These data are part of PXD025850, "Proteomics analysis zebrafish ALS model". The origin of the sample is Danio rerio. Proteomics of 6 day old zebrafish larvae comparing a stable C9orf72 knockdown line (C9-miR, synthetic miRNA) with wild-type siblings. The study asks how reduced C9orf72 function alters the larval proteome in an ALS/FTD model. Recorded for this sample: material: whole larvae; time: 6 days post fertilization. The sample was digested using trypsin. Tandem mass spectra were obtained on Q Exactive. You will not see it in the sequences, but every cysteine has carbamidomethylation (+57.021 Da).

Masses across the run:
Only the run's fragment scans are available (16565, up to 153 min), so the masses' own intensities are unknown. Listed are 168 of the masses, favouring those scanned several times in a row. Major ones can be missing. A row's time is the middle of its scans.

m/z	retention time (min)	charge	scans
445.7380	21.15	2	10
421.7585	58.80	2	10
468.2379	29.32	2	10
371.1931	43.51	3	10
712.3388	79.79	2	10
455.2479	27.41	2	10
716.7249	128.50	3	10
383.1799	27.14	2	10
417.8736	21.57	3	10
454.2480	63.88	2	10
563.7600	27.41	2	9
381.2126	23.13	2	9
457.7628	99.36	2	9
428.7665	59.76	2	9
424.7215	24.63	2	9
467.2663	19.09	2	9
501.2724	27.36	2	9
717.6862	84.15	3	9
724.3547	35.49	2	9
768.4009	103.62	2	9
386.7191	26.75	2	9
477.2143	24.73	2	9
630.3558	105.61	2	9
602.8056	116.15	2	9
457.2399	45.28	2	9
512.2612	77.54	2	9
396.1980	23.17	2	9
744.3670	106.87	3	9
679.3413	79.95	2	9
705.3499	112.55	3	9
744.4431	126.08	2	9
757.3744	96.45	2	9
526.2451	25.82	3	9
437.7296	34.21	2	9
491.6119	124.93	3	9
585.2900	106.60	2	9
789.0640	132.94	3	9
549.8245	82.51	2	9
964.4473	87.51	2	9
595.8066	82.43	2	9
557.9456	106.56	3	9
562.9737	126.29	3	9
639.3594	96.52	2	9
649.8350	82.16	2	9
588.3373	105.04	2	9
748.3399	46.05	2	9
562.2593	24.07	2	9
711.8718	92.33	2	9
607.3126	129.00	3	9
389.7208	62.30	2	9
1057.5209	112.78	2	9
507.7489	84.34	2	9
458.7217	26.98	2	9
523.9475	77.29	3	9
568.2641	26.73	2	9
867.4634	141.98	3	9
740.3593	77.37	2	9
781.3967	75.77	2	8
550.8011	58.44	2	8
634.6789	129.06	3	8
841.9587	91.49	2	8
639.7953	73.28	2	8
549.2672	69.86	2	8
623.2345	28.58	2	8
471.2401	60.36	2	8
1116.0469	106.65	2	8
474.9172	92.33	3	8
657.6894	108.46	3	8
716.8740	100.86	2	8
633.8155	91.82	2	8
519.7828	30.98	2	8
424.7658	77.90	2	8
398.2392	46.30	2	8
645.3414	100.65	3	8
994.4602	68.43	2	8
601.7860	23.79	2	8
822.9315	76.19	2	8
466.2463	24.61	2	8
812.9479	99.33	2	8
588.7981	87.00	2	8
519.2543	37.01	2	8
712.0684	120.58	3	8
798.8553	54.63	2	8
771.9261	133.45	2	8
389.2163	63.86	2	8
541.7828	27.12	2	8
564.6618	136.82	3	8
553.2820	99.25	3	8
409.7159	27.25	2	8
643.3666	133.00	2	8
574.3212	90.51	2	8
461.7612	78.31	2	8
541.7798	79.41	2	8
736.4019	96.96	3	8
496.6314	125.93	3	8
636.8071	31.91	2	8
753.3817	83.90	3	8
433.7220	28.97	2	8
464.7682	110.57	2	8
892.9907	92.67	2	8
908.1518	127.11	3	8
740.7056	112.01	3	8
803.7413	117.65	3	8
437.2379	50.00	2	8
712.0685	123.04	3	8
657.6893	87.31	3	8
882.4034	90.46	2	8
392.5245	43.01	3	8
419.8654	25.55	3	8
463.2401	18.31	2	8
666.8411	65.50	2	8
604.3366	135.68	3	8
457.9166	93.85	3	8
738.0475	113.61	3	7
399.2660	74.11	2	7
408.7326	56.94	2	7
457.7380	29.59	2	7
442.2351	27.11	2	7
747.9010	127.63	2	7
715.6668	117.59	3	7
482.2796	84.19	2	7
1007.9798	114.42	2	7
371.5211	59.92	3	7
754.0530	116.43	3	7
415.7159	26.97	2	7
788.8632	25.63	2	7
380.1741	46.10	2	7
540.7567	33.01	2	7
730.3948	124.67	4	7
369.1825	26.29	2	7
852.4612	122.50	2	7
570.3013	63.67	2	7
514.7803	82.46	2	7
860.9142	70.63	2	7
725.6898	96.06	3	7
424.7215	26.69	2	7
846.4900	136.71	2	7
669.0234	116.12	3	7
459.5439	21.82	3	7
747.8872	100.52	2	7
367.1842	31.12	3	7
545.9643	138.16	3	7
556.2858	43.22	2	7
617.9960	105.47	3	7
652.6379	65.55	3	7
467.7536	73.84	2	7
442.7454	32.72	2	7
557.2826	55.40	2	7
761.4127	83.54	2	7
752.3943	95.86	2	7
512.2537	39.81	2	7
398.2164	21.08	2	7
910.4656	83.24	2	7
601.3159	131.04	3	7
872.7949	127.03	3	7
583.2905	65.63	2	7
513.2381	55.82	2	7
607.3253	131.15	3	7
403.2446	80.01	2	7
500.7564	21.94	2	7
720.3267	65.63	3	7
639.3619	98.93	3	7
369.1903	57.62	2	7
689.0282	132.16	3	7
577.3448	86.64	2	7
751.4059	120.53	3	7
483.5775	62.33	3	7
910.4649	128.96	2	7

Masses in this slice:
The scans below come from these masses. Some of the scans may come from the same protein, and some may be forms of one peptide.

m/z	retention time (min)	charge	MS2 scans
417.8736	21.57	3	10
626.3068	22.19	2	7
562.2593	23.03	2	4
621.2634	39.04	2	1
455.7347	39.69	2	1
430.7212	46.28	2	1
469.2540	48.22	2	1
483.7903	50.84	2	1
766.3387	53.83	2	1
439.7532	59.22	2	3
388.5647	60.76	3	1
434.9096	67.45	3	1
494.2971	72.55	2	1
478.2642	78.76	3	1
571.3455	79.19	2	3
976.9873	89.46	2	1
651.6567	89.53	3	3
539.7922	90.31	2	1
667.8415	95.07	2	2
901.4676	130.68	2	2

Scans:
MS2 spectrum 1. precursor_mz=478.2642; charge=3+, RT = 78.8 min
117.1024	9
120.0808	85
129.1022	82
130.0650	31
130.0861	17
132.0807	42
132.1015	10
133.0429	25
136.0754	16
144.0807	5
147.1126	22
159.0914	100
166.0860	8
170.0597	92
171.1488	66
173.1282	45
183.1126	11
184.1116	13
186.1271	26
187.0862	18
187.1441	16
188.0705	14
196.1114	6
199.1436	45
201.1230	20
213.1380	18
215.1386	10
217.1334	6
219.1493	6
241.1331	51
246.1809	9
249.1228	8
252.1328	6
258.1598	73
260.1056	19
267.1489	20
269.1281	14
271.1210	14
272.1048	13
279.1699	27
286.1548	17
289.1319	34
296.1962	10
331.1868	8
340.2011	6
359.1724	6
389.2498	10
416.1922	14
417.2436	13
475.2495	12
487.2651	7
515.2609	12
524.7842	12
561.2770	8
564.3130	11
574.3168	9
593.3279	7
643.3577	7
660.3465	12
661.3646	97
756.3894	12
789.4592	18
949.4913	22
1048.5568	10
Putative IDs:
#1 WVVVCKPFGNVK, 0.99
Source protein: Red-sensitive opsin-2 (opn1lw2, Q8AYN0) (or a close relative)
Labelled peaks: 120.08 is imm(F) | 129.10 is y1-H2O | 130.09 is y1-NH3 | 133.04 is imm(C(cam)) | 147.11 is y1 | 159.09 is imm(W) | 246.18 is y2 | 258.16 is a2 | 286.15 is b2 | 331.19 is y6++ | 359.17 is internal VVC | 416.19 is internal PFGN | 417.24 is y4 | 475.25 is y8++ | 487.27 is internal VVCK | 515.26 is internal PFGNV | 524.78 is y9++ | 564.31 is y5 | 574.32 is y10++ | 661.36 is y6 | 789.46 is y7 | 949.49 is y8 | 1048.56 is y9

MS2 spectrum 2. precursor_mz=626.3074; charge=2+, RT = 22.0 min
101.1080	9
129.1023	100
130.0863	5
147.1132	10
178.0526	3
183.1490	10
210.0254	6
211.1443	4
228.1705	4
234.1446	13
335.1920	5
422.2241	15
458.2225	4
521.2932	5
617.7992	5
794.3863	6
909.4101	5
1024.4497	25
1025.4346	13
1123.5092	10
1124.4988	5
Putative IDs:
#1 KVDDGSEVSTSK, 0.99
Source protein: Red-sensitive opsin-2 (opn1lw2, Q8AYN0) (or a close relative)
Labelled peaks: 101.11 is a1 | 129.10 is y1-H2O | 130.09 is y1-NH3 | 147.11 is y1 | 211.14 is b2-NH3 | 228.17 is b2 | 234.14 is y2 | 335.19 is y3 | 422.22 is y4 | 458.22 is b4 | 521.29 is y5 | 617.80 is precursor-NH3++ | 794.39 is y8 | 909.41 is y9 | 1024.45 is y10 | 1123.51 is y11

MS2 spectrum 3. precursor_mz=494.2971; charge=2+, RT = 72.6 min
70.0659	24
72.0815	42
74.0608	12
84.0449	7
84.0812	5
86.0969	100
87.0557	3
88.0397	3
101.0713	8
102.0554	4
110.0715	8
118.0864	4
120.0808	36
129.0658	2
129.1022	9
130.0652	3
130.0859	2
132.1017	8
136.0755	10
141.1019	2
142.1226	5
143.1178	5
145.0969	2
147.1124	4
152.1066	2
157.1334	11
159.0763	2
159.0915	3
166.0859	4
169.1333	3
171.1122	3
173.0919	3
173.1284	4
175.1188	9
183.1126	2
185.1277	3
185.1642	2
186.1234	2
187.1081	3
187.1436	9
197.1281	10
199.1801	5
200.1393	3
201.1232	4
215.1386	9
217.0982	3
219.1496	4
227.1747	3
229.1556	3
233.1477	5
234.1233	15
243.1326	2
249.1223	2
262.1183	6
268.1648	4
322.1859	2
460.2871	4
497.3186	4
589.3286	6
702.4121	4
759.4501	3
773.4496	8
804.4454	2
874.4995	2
Putative IDs:
#1 LTALETALR, 0.99
Source protein: Protein-glutamine gamma-glutamyltransferase K (tgm1l6, A0A8M9PX16)
Labelled peaks: 74.06 is imm(T) | 84.04 is imm(E-H2O) | 86.10 is imm(L/I) | 102.06 is imm(E) | 175.12 is y1 | 187.14 is a2 | 197.13 is b2-H2O | 215.14 is b2 | 268.16 is b3-H2O | 460.29 is y4 | 589.33 is y5 | 702.41 is y6 | 773.45 is y7 | 874.50 is y8

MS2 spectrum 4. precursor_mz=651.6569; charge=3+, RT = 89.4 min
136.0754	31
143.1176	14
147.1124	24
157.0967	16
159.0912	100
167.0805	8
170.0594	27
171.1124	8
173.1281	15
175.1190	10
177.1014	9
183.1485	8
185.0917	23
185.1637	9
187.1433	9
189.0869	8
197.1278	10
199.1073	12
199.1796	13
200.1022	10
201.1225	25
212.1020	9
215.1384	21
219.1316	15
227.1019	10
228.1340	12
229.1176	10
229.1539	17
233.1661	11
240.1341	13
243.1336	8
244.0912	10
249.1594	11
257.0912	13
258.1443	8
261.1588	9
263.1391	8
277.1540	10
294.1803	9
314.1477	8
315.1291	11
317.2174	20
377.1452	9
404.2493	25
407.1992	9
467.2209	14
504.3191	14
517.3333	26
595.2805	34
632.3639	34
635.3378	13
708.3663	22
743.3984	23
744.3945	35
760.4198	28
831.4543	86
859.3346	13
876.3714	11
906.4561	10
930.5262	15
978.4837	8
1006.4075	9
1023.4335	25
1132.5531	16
Putative IDs:
#1 WSTEKEDFVAQDLSGLK, 0.99
Source protein: Protein SSUH2 homolog (ssuh2, Q08C76)
Labelled peaks: 147.11 is y1 | 159.09 is imm(W) | 240.13 is internal LSG-H2O | 258.14 is internal LSG | 315.13 is internal AQD | 317.22 is y3 | 404.25 is y4 | 517.33 is y5 | 632.36 is y6 | 743.40 is y7-NH3 | 760.42 is y7 | 831.45 is y8 | 876.37 is b7 | 930.53 is y9 | 1006.41 is b8-NH3 | 1023.43 is b8

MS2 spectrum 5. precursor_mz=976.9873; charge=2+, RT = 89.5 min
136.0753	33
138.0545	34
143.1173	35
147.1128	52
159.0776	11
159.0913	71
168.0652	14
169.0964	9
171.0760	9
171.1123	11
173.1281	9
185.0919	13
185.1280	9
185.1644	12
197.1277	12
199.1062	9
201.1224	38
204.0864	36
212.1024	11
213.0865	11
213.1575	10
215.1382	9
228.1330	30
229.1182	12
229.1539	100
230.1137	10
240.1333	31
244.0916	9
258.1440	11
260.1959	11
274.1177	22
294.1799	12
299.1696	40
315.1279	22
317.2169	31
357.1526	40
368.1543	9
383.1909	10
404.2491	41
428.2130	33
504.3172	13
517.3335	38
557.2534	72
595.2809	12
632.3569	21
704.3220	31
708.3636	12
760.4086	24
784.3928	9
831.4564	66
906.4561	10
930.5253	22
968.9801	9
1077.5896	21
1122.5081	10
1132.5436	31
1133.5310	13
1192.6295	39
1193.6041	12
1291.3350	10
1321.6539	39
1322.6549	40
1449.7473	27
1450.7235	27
Same neutral mass as scan 4, at another charge and at about the same time. The peaks in common include scan 4's y1, y3, y4, y5, y6, y7, y8 and y9.
Putative IDs:
#1 WSTEKEDFVAQDLSGLK, 0.99
Source protein: Protein SSUH2 homolog (ssuh2, Q08C76)
Labelled peaks: 147.11 is y1 | 159.09 is imm(W) | 240.13 is internal LSG-H2O | 258.14 is internal LSG | 260.20 is y2 | 274.12 is b2 | 299.17 is internal VAQ | 315.13 is internal AQD | 317.22 is y3 | 357.15 is b3-H2O | 404.25 is y4 | 428.21 is internal AQDL | 517.33 is y5 | 632.36 is y6 | 760.41 is y7 | 831.46 is y8 | 930.53 is y9 | 1077.59 is y10 | 1122.51 is b9 | 1192.63 is y11 | 1321.65 is y12 | 1322.65 is y12 iso1 | 1449.75 is y13

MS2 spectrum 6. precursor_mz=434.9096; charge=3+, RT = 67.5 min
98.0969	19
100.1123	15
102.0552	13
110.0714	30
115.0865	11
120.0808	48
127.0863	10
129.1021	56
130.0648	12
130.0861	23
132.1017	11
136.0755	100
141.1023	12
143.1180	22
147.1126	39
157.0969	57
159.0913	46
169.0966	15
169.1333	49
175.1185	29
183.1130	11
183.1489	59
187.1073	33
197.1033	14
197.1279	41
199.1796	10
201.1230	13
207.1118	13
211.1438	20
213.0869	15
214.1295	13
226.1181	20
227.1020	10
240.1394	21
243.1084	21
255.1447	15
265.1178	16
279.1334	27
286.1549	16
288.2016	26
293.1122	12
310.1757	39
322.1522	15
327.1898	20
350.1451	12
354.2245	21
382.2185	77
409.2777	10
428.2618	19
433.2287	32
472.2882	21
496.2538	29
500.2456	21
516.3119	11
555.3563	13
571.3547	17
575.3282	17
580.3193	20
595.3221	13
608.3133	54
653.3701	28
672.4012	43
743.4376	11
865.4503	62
Putative IDs:
#1 VGAPLPDHVEIR, 0.90
Source protein: Basement membrane-specific heparan sulfate proteoglycan core protein isoform X1 (hspg2, A0A8M9PWV8)
Labelled peaks: 102.06 is imm(E) | 110.07 is imm(H) | 129.10 is a2 | 157.10 is b2 | 175.12 is y1 | 226.12 is internal GAP | 288.20 is y2 | 327.19 is y5++ | 350.15 is internal PDH | 433.23 is y7++ | 516.31 is y4 | 653.37 is y5 | 865.45 is y7
Further peaks fit a co-eluting peptide: GRPAPEVVWYK, 3+, precursor 434.57. Ions: 147.11 is y1 | 214.13 is b2 | 310.18 is y2 | 382.22 is b4 | 496.25 is y3 | 595.32 is y4 | 608.31 is b6

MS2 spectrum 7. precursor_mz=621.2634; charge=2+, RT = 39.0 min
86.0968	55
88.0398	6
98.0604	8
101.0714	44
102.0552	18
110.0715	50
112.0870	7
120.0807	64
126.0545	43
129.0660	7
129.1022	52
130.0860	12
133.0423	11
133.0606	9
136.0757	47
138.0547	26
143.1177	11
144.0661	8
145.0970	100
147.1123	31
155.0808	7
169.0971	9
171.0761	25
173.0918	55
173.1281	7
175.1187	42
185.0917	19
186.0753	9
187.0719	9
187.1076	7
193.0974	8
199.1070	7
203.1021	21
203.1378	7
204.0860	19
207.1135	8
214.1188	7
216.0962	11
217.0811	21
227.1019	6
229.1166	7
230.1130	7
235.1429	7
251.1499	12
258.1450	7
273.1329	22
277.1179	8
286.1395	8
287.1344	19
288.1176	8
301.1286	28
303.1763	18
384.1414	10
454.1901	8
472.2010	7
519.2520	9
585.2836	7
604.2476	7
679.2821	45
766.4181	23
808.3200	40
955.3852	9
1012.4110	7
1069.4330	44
Putative IDs:
#1 TAGGFECSEQR, 0.99
Source protein: Autotaxin (enpp2l, A0AC58HZM6)
Labelled peaks: 101.07 is imm(Q) | 102.06 is imm(E) | 112.09 is imm(R-NH3) | 120.08 is imm(F) | 133.04 is imm(C(cam)) | 145.10 is a2 | 155.08 is b2-H2O | 173.09 is b2 | 175.12 is y1 | 230.11 is b3 | 287.13 is b4 | 303.18 is y2 | 519.25 is y4 | 679.28 is y5 | 808.32 is y6 | 955.39 is y7 | 1012.41 is y8 | 1069.43 is y9

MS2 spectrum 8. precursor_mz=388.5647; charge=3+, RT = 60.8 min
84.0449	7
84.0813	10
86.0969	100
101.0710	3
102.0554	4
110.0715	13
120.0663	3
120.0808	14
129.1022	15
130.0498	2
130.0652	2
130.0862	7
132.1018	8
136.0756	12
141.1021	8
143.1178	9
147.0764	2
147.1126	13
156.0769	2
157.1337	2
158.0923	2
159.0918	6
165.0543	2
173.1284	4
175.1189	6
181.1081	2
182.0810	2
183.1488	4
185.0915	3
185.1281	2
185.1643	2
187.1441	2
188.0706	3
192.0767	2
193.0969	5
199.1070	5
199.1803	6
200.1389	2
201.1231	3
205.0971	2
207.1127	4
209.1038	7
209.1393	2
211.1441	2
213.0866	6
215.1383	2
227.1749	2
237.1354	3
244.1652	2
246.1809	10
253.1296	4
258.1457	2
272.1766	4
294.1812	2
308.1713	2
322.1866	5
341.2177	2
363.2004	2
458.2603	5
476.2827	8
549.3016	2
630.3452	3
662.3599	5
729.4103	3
Putative IDs:
#1 LLAHVTAPDVK, 0.99
Source protein: ATP-dependent 6-phosphofructokinase (pfkmb, A0AB13A7I7)
Labelled peaks: 84.08 is imm(K-NH3) | 86.10 is imm(L/I) | 110.07 is imm(H) | 129.10 is y1-H2O | 130.09 is y1-NH3 | 147.11 is y1 | 157.13 is internal LA-CO | 173.13 is internal VT-CO | 181.11 is y3++ | 185.09 is internal PD-CO | 185.13 is internal LA | 199.18 is a2 | 201.12 is internal VT | 209.10 is internal AH | 209.14 is internal HV-CO | 213.09 is internal PD | 227.17 is b2 | 237.14 is internal HV | 246.18 is y2 | 308.17 is internal AHV | 322.19 is internal LAH | 458.26 is y4 | 630.35 is y6 | 729.41 is y7

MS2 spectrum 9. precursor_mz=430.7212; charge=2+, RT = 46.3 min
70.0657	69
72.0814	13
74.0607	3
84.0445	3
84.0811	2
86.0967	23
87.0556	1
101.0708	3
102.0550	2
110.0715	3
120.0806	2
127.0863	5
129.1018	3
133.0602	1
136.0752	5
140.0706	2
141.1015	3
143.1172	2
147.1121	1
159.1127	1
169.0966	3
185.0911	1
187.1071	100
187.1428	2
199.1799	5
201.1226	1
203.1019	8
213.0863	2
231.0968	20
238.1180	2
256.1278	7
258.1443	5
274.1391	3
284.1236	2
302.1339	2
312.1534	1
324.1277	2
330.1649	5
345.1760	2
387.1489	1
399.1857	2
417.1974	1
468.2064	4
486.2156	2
Putative IDs:
#1 TEVSSVAPA, 0.99
Source protein: Red-sensitive opsin-2 (opn1lw2, Q8AYN0) (or a close relative)
Labelled peaks: 70.07 is imm(P) | 72.08 is imm(V) | 74.06 is a1 | 84.04 is imm(E-H2O) | 102.06 is imm(E) | 169.10 is y2-H2O | 187.11 is y2 | 203.10 is a2 | 213.09 is b2-H2O | 231.10 is b2 | 256.13 is internal VSS-H2O | 258.14 is y3 | 274.14 is internal VSS | 312.15 is b3-H2O | 330.16 is b3 | 345.18 is internal SSVA | 399.19 is b4-H2O | 417.20 is b4 | 486.22 is b5-H2O

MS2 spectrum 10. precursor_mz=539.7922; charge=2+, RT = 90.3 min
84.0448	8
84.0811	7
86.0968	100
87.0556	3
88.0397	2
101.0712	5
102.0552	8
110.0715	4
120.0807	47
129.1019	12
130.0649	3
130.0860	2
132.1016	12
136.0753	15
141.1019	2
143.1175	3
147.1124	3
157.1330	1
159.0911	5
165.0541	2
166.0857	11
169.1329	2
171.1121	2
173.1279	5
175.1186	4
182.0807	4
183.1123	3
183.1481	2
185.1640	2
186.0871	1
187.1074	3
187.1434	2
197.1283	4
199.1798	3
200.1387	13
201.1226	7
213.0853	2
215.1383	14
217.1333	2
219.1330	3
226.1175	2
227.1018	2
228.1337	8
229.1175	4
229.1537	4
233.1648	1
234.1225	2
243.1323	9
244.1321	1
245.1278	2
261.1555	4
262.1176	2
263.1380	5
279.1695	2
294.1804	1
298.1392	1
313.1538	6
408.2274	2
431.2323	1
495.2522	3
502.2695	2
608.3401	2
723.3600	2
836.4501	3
Putative IDs: no reliable match

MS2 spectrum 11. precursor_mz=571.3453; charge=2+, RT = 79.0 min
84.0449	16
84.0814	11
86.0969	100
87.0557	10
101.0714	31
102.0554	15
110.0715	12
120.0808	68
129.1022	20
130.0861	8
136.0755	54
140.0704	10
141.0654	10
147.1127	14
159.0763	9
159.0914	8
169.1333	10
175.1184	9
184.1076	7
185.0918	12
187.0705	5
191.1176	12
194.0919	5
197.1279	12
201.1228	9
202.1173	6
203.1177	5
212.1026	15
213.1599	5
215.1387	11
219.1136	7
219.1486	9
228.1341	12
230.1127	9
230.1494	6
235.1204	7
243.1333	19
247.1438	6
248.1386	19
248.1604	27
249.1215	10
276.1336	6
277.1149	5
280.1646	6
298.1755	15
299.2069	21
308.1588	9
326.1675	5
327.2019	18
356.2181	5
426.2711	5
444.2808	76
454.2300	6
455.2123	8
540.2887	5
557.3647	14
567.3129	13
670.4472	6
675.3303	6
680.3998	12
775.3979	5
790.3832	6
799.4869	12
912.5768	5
Putative IDs:
#1 QTIELIPVTK, 0.99
Source protein: Protein SSUH2 homolog (ssuh2, Q08C76)
Labelled peaks: 84.04 is imm(E-H2O) | 84.08 is imm(K-NH3) | 86.10 is imm(L/I) | 101.07 is a1 | 102.06 is imm(E) | 129.10 is y1-H2O | 130.09 is y1-NH3 | 147.11 is y1 | 169.13 is internal PV-CO | 197.13 is internal PV | 201.12 is internal VT | 202.12 is a2 | 212.10 is b2-H2O | 215.14 is internal TI | 230.11 is b2 | 230.15 is y2-H2O | 243.13 is internal IE | 248.16 is y2 | 280.16 is internal PVT-H2O | 298.18 is internal PVT | 326.17 is b3-NH3 | 356.22 is internal IEL | 426.27 is y4-H2O | 444.28 is y4 | 454.23 is b4-H2O | 455.21 is b4-NH3 | 557.36 is y5 | 567.31 is b5-H2O | 670.45 is y6 | 680.40 is b6-H2O | 799.49 is y7 | 912.58 is y8

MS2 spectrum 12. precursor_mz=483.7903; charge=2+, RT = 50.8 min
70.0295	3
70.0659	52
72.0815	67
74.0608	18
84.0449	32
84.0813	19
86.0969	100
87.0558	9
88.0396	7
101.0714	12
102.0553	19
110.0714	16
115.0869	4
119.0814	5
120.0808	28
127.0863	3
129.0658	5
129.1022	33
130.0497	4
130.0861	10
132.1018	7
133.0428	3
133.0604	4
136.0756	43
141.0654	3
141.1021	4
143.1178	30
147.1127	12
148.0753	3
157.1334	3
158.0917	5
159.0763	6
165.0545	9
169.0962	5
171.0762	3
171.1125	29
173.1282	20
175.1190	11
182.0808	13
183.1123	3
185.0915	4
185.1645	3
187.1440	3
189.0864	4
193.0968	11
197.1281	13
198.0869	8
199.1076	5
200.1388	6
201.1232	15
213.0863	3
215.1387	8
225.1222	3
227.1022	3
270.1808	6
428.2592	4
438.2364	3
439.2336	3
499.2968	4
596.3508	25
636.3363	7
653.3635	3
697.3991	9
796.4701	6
Putative IDs:
#1 AVVTPAGPVR, 0.99
Source protein: Basement membrane-specific heparan sulfate proteoglycan core protein isoform X1 (hspg2, A0A8M9PWV8)
Labelled peaks: 70.07 is imm(P) | 72.08 is imm(V) | 74.06 is imm(T) | 143.12 is a2 | 158.09 is y1-NH3 | 171.11 is b2 | 175.12 is y1 | 270.18 is b3 | 428.26 is y4 | 499.30 is y5 | 697.40 is y7 | 796.47 is y8

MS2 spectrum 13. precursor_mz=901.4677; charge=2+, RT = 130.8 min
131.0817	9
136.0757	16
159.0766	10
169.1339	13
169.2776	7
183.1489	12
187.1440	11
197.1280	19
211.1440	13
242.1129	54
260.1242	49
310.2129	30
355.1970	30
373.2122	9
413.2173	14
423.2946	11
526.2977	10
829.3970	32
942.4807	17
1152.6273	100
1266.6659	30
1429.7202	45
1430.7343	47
Putative IDs:
#1 SATIYNPIIYVFMNR, 0.99
Source protein: Red-sensitive opsin-2 (opn1lw2, Q8AYN0)
Labelled peaks: 131.08 is a2 | 136.08 is imm(Y) | 159.08 is b2 | 183.15 is internal PI-CO | 211.14 is internal PI | 242.11 is b3-H2O | 260.12 is b3 | 355.20 is b4-H2O | 373.21 is b4 | 829.40 is y6 | 942.48 is y7 | 1152.63 is y9 | 1266.67 is y10 | 1429.72 is y11 | 1430.73 is y11 iso1

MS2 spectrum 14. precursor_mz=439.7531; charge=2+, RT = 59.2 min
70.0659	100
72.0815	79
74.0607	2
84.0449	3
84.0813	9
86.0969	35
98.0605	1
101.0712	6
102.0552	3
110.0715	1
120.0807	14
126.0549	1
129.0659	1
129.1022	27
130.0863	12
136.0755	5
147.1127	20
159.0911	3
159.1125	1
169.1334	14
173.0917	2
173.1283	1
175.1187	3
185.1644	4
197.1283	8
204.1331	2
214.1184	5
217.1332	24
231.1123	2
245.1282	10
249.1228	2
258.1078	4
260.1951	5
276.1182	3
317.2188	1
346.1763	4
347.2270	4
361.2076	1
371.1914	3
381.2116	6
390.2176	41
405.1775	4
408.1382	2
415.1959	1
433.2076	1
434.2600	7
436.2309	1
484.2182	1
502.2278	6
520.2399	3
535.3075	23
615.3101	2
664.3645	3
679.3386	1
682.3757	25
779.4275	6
Putative IDs:
#1 VPFTSSIK, 0.99
Source protein: Protein SSUH2 homolog (ssuh2, Q08C76)
Labelled peaks: 70.07 is imm(P) | 72.08 is imm(V) | 74.06 is imm(T) | 84.08 is imm(K-NH3) | 86.10 is imm(L/I) | 120.08 is imm(F) | 129.10 is y1-H2O | 130.09 is y1-NH3 | 147.11 is y1 | 169.13 is a2 | 197.13 is b2 | 217.13 is internal PF-CO | 231.11 is internal FT-H2O | 245.13 is internal PF | 249.12 is internal FT | 258.11 is internal TSS-H2O | 260.20 is y2 | 276.12 is internal TSS | 346.18 is internal PFT | 347.23 is y3 | 381.21 is y7-H2O++ | 390.22 is y7++ | 433.21 is internal PFTS | 434.26 is y4 | 520.24 is internal PFTSS | 535.31 is y5 | 664.36 is y6-H2O | 682.38 is y6 | 779.43 is y7

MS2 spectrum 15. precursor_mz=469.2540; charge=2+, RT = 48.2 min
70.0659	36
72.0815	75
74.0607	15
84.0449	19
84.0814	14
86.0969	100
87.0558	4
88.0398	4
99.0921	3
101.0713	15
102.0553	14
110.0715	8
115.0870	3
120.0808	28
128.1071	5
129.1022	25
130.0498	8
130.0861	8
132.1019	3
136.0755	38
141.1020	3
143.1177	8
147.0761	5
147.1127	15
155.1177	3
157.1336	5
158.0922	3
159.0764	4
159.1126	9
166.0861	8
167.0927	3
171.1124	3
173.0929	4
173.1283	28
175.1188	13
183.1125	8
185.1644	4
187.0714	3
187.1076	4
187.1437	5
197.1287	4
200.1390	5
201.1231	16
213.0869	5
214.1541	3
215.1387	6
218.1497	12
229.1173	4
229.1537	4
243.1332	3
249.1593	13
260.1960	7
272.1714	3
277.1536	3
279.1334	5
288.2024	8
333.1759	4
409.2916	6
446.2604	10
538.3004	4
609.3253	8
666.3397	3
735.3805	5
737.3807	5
Putative IDs:
#1 VTAYGGELK, 0.70
#2 other, 0.30
Source protein: Basement membrane-specific heparan sulfate proteoglycan core protein isoform X1 (hspg2, A0A8M9PWV8), if the peptide is right
Labelled peaks: 72.08 is imm(V) | 74.06 is imm(T) | 84.04 is imm(E-H2O) | 84.08 is imm(K-NH3) | 86.10 is imm(L/I) | 102.06 is imm(E) | 129.10 is y1-H2O | 130.09 is y1-NH3 | 136.08 is imm(Y) | 147.11 is y1 | 159.08 is internal GE-CO | 173.09 is internal TA | 173.13 is a2 | 183.11 is b2-H2O | 187.07 is internal GE | 201.12 is b2 | 215.14 is internal EL-CO | 243.13 is internal EL | 260.20 is y2 | 446.26 is y4 | 666.34 is y6 | 737.38 is y7

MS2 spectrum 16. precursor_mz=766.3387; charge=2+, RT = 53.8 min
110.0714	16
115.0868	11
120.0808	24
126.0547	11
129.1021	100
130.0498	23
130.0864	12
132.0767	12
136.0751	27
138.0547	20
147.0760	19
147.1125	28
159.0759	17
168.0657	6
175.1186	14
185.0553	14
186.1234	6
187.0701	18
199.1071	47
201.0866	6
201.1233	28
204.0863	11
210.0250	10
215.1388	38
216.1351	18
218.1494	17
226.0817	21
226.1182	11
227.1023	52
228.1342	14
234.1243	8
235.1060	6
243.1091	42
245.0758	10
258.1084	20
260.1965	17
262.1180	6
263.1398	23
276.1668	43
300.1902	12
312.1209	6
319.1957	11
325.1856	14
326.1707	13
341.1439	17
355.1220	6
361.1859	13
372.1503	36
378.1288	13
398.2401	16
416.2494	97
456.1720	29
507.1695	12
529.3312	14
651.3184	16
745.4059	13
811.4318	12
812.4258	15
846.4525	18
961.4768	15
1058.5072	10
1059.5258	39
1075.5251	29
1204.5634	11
Putative IDs:
#1 DDPENDTSELPTAK, 0.99
Source protein: Ubiquitin carboxyl-terminal hydrolase 7 (usp7, A0A8M3B8A7)
Labelled peaks: 129.10 is y1-H2O | 130.09 is y1-NH3 | 147.11 is y1 | 201.12 is y2-NH3 | 218.15 is y2 | 319.20 is y3 | 341.14 is internal PEN | 398.24 is y4-H2O | 416.25 is y4 | 456.17 is internal DPEN | 529.33 is y5 | 651.32 is y12++ | 745.41 is y7 | 846.45 is y8 | 961.48 is y9 | 1058.51 is y10-NH3 | 1075.53 is y10 | 1204.56 is y11

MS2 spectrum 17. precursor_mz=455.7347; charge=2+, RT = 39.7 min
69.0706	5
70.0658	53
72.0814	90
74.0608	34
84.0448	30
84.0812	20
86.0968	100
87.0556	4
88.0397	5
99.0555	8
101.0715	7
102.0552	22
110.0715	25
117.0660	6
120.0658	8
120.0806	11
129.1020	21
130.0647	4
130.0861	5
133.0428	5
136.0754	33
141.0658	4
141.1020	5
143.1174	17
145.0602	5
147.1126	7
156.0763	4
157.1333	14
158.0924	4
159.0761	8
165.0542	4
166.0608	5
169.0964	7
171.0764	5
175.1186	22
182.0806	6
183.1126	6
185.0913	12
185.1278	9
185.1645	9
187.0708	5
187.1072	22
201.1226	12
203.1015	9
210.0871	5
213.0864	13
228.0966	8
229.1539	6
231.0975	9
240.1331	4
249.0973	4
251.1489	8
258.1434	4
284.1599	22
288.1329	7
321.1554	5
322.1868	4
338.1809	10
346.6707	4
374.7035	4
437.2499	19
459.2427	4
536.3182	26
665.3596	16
Putative IDs:
#1 GSTEVVYR, 0.99
Source protein: Basement membrane-specific heparan sulfate proteoglycan core protein isoform X1 (hspg2, A0A8M9PWV8)
Labelled peaks: 72.08 is imm(V) | 74.06 is imm(T) | 84.04 is imm(E-H2O) | 102.06 is imm(E) | 117.07 is a2 | 136.08 is imm(Y) | 145.06 is b2 | 158.09 is y1-NH3 | 175.12 is y1 | 228.10 is b3-H2O | 321.16 is y2-NH3 | 338.18 is y2 | 374.70 is y6-H2O++ | 437.25 is y3 | 536.32 is y4 | 665.36 is y5

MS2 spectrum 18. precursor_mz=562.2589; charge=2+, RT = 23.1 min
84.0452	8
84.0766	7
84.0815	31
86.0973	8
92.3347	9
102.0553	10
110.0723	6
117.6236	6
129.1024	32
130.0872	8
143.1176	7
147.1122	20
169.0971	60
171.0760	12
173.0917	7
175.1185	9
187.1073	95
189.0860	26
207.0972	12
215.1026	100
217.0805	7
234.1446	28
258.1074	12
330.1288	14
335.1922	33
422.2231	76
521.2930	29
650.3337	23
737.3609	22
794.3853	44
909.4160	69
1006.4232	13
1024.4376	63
Compared with scan 2, this peptide measures about 128.10 Da lighter. Recurring here: that scan's y1, y2, y3, y4, y5, y8, y9 and y10. Moved by the same mass: scan 2's b4 to 330.13 (b3 here).
Putative IDs:
#1 VDDGSEVSTSK, 0.99
Source protein: Red-sensitive opsin-2 (opn1lw2, Q8AYN0) (or a close relative)
Labelled peaks: 84.05 is imm(E-H2O) | 84.08 is imm(K-NH3) | 102.06 is imm(E) | 129.10 is y1-H2O | 130.09 is y1-NH3 | 147.11 is y1 | 171.08 is internal ST-H2O | 187.11 is a2 | 189.09 is internal ST | 215.10 is b2 | 217.08 is internal SE | 234.14 is y2 | 330.13 is b3 | 335.19 is y3 | 422.22 is y4 | 521.29 is y5 | 650.33 is y6 | 737.36 is y7 | 794.39 is y8 | 909.42 is y9 | 1006.42 is y10-H2O | 1024.44 is y10

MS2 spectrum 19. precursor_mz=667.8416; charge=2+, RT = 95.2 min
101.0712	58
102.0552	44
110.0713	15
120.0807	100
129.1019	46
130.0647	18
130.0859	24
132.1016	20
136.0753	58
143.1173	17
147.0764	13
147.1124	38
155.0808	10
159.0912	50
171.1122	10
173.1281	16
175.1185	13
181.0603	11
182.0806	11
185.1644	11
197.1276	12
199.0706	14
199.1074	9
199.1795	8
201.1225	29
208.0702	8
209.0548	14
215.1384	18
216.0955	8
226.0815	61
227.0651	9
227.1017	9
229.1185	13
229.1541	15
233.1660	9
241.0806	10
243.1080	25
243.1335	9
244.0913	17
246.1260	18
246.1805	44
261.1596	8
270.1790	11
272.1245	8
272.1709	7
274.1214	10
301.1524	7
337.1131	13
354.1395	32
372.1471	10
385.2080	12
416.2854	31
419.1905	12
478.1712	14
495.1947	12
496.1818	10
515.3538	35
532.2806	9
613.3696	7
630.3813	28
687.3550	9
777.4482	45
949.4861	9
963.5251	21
Putative IDs:
#1 ENQWFDVGIVK, 0.99
Source protein: Host cell factor 1 (hcfc1b, A0A8M9PQY4)
Labelled peaks: 101.07 is imm(Q) | 102.06 is a1 | 120.08 is imm(F) | 129.10 is y1-H2O | 130.09 is y1-NH3 | 143.12 is internal GI-CO | 147.11 is y1 | 159.09 is imm(W) | 171.11 is internal GI | 216.10 is a2 | 226.08 is b2-H2O | 227.07 is b2-NH3 | 229.15 is y2-NH3 | 243.11 is internal NQ | 244.09 is b2 | 246.18 is y2 | 270.18 is internal VGI | 272.12 is internal DVG | 354.14 is b3-H2O | 372.15 is b3 | 385.21 is internal DVGI | 416.29 is y4 | 419.19 is internal FDVG | 515.35 is y5 | 630.38 is y6 | 777.45 is y7 | 963.53 is y8

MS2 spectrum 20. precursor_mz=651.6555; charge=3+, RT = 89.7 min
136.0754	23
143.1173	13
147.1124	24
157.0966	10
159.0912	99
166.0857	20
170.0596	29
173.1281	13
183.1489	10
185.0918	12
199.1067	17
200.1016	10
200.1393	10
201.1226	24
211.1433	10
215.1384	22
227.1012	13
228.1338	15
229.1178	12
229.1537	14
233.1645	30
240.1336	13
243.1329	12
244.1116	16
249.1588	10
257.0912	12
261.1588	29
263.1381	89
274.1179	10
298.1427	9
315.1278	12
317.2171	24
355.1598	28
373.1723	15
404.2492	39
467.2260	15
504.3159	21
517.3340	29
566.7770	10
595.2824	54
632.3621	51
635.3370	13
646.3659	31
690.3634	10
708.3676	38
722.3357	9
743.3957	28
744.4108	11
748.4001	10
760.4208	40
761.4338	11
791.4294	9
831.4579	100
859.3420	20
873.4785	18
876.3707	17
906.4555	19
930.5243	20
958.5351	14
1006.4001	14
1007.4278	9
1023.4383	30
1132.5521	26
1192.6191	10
Same precursor as scan 4 and at about the same time. The peaks in common include that scan's y1, y3, y4, y5, y6, y7, y8 and y9.
Putative IDs:
#1 WSTEKEDFVAQDLSGLK, 0.99
Source protein: Protein SSUH2 homolog (ssuh2, Q08C76)
Labelled peaks: 147.11 is y1 | 159.09 is imm(W) | 274.12 is b2 | 315.13 is internal AQD | 317.22 is y3 | 355.16 is internal KED-H2O | 373.17 is internal KED | 404.25 is y4 | 517.33 is y5 | 632.36 is y6 | 743.40 is y7-NH3 | 760.42 is y7 | 831.46 is y8 | 859.34 is b7-NH3 | 876.37 is b7 | 930.52 is y9 | 1023.44 is b8 | 1192.62 is y11

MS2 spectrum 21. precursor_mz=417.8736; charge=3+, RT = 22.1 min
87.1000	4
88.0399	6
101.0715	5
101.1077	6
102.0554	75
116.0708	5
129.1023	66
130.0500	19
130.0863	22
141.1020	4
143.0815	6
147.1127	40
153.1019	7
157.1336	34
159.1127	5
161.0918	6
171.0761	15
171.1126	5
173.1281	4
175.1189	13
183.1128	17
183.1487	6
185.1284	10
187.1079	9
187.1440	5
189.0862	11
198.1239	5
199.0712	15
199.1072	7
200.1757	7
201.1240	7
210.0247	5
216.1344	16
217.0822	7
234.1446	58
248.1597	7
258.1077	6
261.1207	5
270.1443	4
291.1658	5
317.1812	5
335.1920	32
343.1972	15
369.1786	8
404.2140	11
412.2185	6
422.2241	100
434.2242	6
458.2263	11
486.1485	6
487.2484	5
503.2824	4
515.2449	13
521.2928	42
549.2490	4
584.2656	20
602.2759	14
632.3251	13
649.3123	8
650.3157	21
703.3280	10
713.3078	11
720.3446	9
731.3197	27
Same neutral mass as scan 2, at another charge and at about the same time. Shared peaks include that scan's b4, y1, y2, y3, y4 and y5.
Putative IDs:
#1 KVDDGSEVSTSK, 0.99
Source protein: Red-sensitive opsin-2 (opn1lw2, Q8AYN0) (or a close relative)
Labelled peaks: 88.04 is imm(D) | 101.11 is a1 | 102.06 is imm(E) | 129.10 is y1-H2O | 130.09 is y1-NH3 | 147.11 is y1 | 159.11 is internal VS-CO | 161.09 is internal ST-CO | 171.08 is internal ST-H2O | 187.11 is internal VS | 189.09 is internal ST | 199.07 is internal SE-H2O | 200.18 is a2 | 216.13 is y2-H2O | 217.08 is internal SE | 234.14 is y2 | 317.18 is y3-H2O | 335.19 is y3 | 343.20 is b3 | 404.21 is y4-H2O | 422.22 is y4 | 458.23 is b4 | 487.25 is a5 | 503.28 is y5-H2O | 515.24 is b5 | 521.29 is y5 | 584.27 is b6-H2O | 602.28 is b6 | 632.33 is y6-H2O | 703.33 is a7 | 713.31 is b7-H2O | 720.34 is y7-NH3 | 731.32 is b7

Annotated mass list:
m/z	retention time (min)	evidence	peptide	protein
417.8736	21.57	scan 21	KVDDGSEVSTSK	opn1lw2 (or a close relative)
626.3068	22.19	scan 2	KVDDGSEVSTSK	opn1lw2 (or a close relative)
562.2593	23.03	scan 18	VDDGSEVSTSK	opn1lw2 (or a close relative)
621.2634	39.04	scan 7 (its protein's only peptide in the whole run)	TAGGFECSEQR	enpp2l (rests on one peptide)
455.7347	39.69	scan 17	GSTEVVYR	hspg2
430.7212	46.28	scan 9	TEVSSVAPA	opn1lw2 (or a close relative)
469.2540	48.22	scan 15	VTAYGGELK (uncertain)	hspg2, if the peptide is right
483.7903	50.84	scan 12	AVVTPAGPVR	hspg2
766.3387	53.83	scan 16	DDPENDTSELPTAK	usp7
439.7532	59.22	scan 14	VPFTSSIK	ssuh2
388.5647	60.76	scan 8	LLAHVTAPDVK	pfkmb
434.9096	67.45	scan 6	VGAPLPDHVEIR	hspg2
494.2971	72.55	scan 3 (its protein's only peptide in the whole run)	LTALETALR	tgm1l6 (rests on one peptide)
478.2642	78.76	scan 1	WVVVCKPFGNVK	opn1lw2 (or a close relative)
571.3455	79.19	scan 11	QTIELIPVTK	ssuh2
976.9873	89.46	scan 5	WSTEKEDFVAQDLSGLK	ssuh2
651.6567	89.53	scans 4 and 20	WSTEKEDFVAQDLSGLK	ssuh2
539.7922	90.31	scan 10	no label	-
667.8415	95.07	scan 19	ENQWFDVGIVK	hcfc1b
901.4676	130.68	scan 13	SATIYNPIIYVFMNR	opn1lw2

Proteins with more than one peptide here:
- Scans 1, 2, 9, 13, 18 and 21: 5 peptides of Red-sensitive opsin-2 (opn1lw2, Q8AYN0). These scans cover residues 148-159, 309-323 and 336-356 of its 356 residues. 4 of the peptides could also come from a close relative.
- Scans 4, 5, 11, 14 and 20: 3 peptides of Protein SSUH2 homolog (ssuh2, Q08C76). These scans cover residues 157-164, 244-260 and 317-326 of its 361 residues.
- Scans 6, 12 and 17: 3 peptides of Basement membrane-specific heparan sulfate proteoglycan core protein isoform X1 (hspg2, A0A8M9PWV8). These scans cover residues 973-980, 2426-2435 and 2820-2831 of its 3701 residues. Scan 15 may belong here too.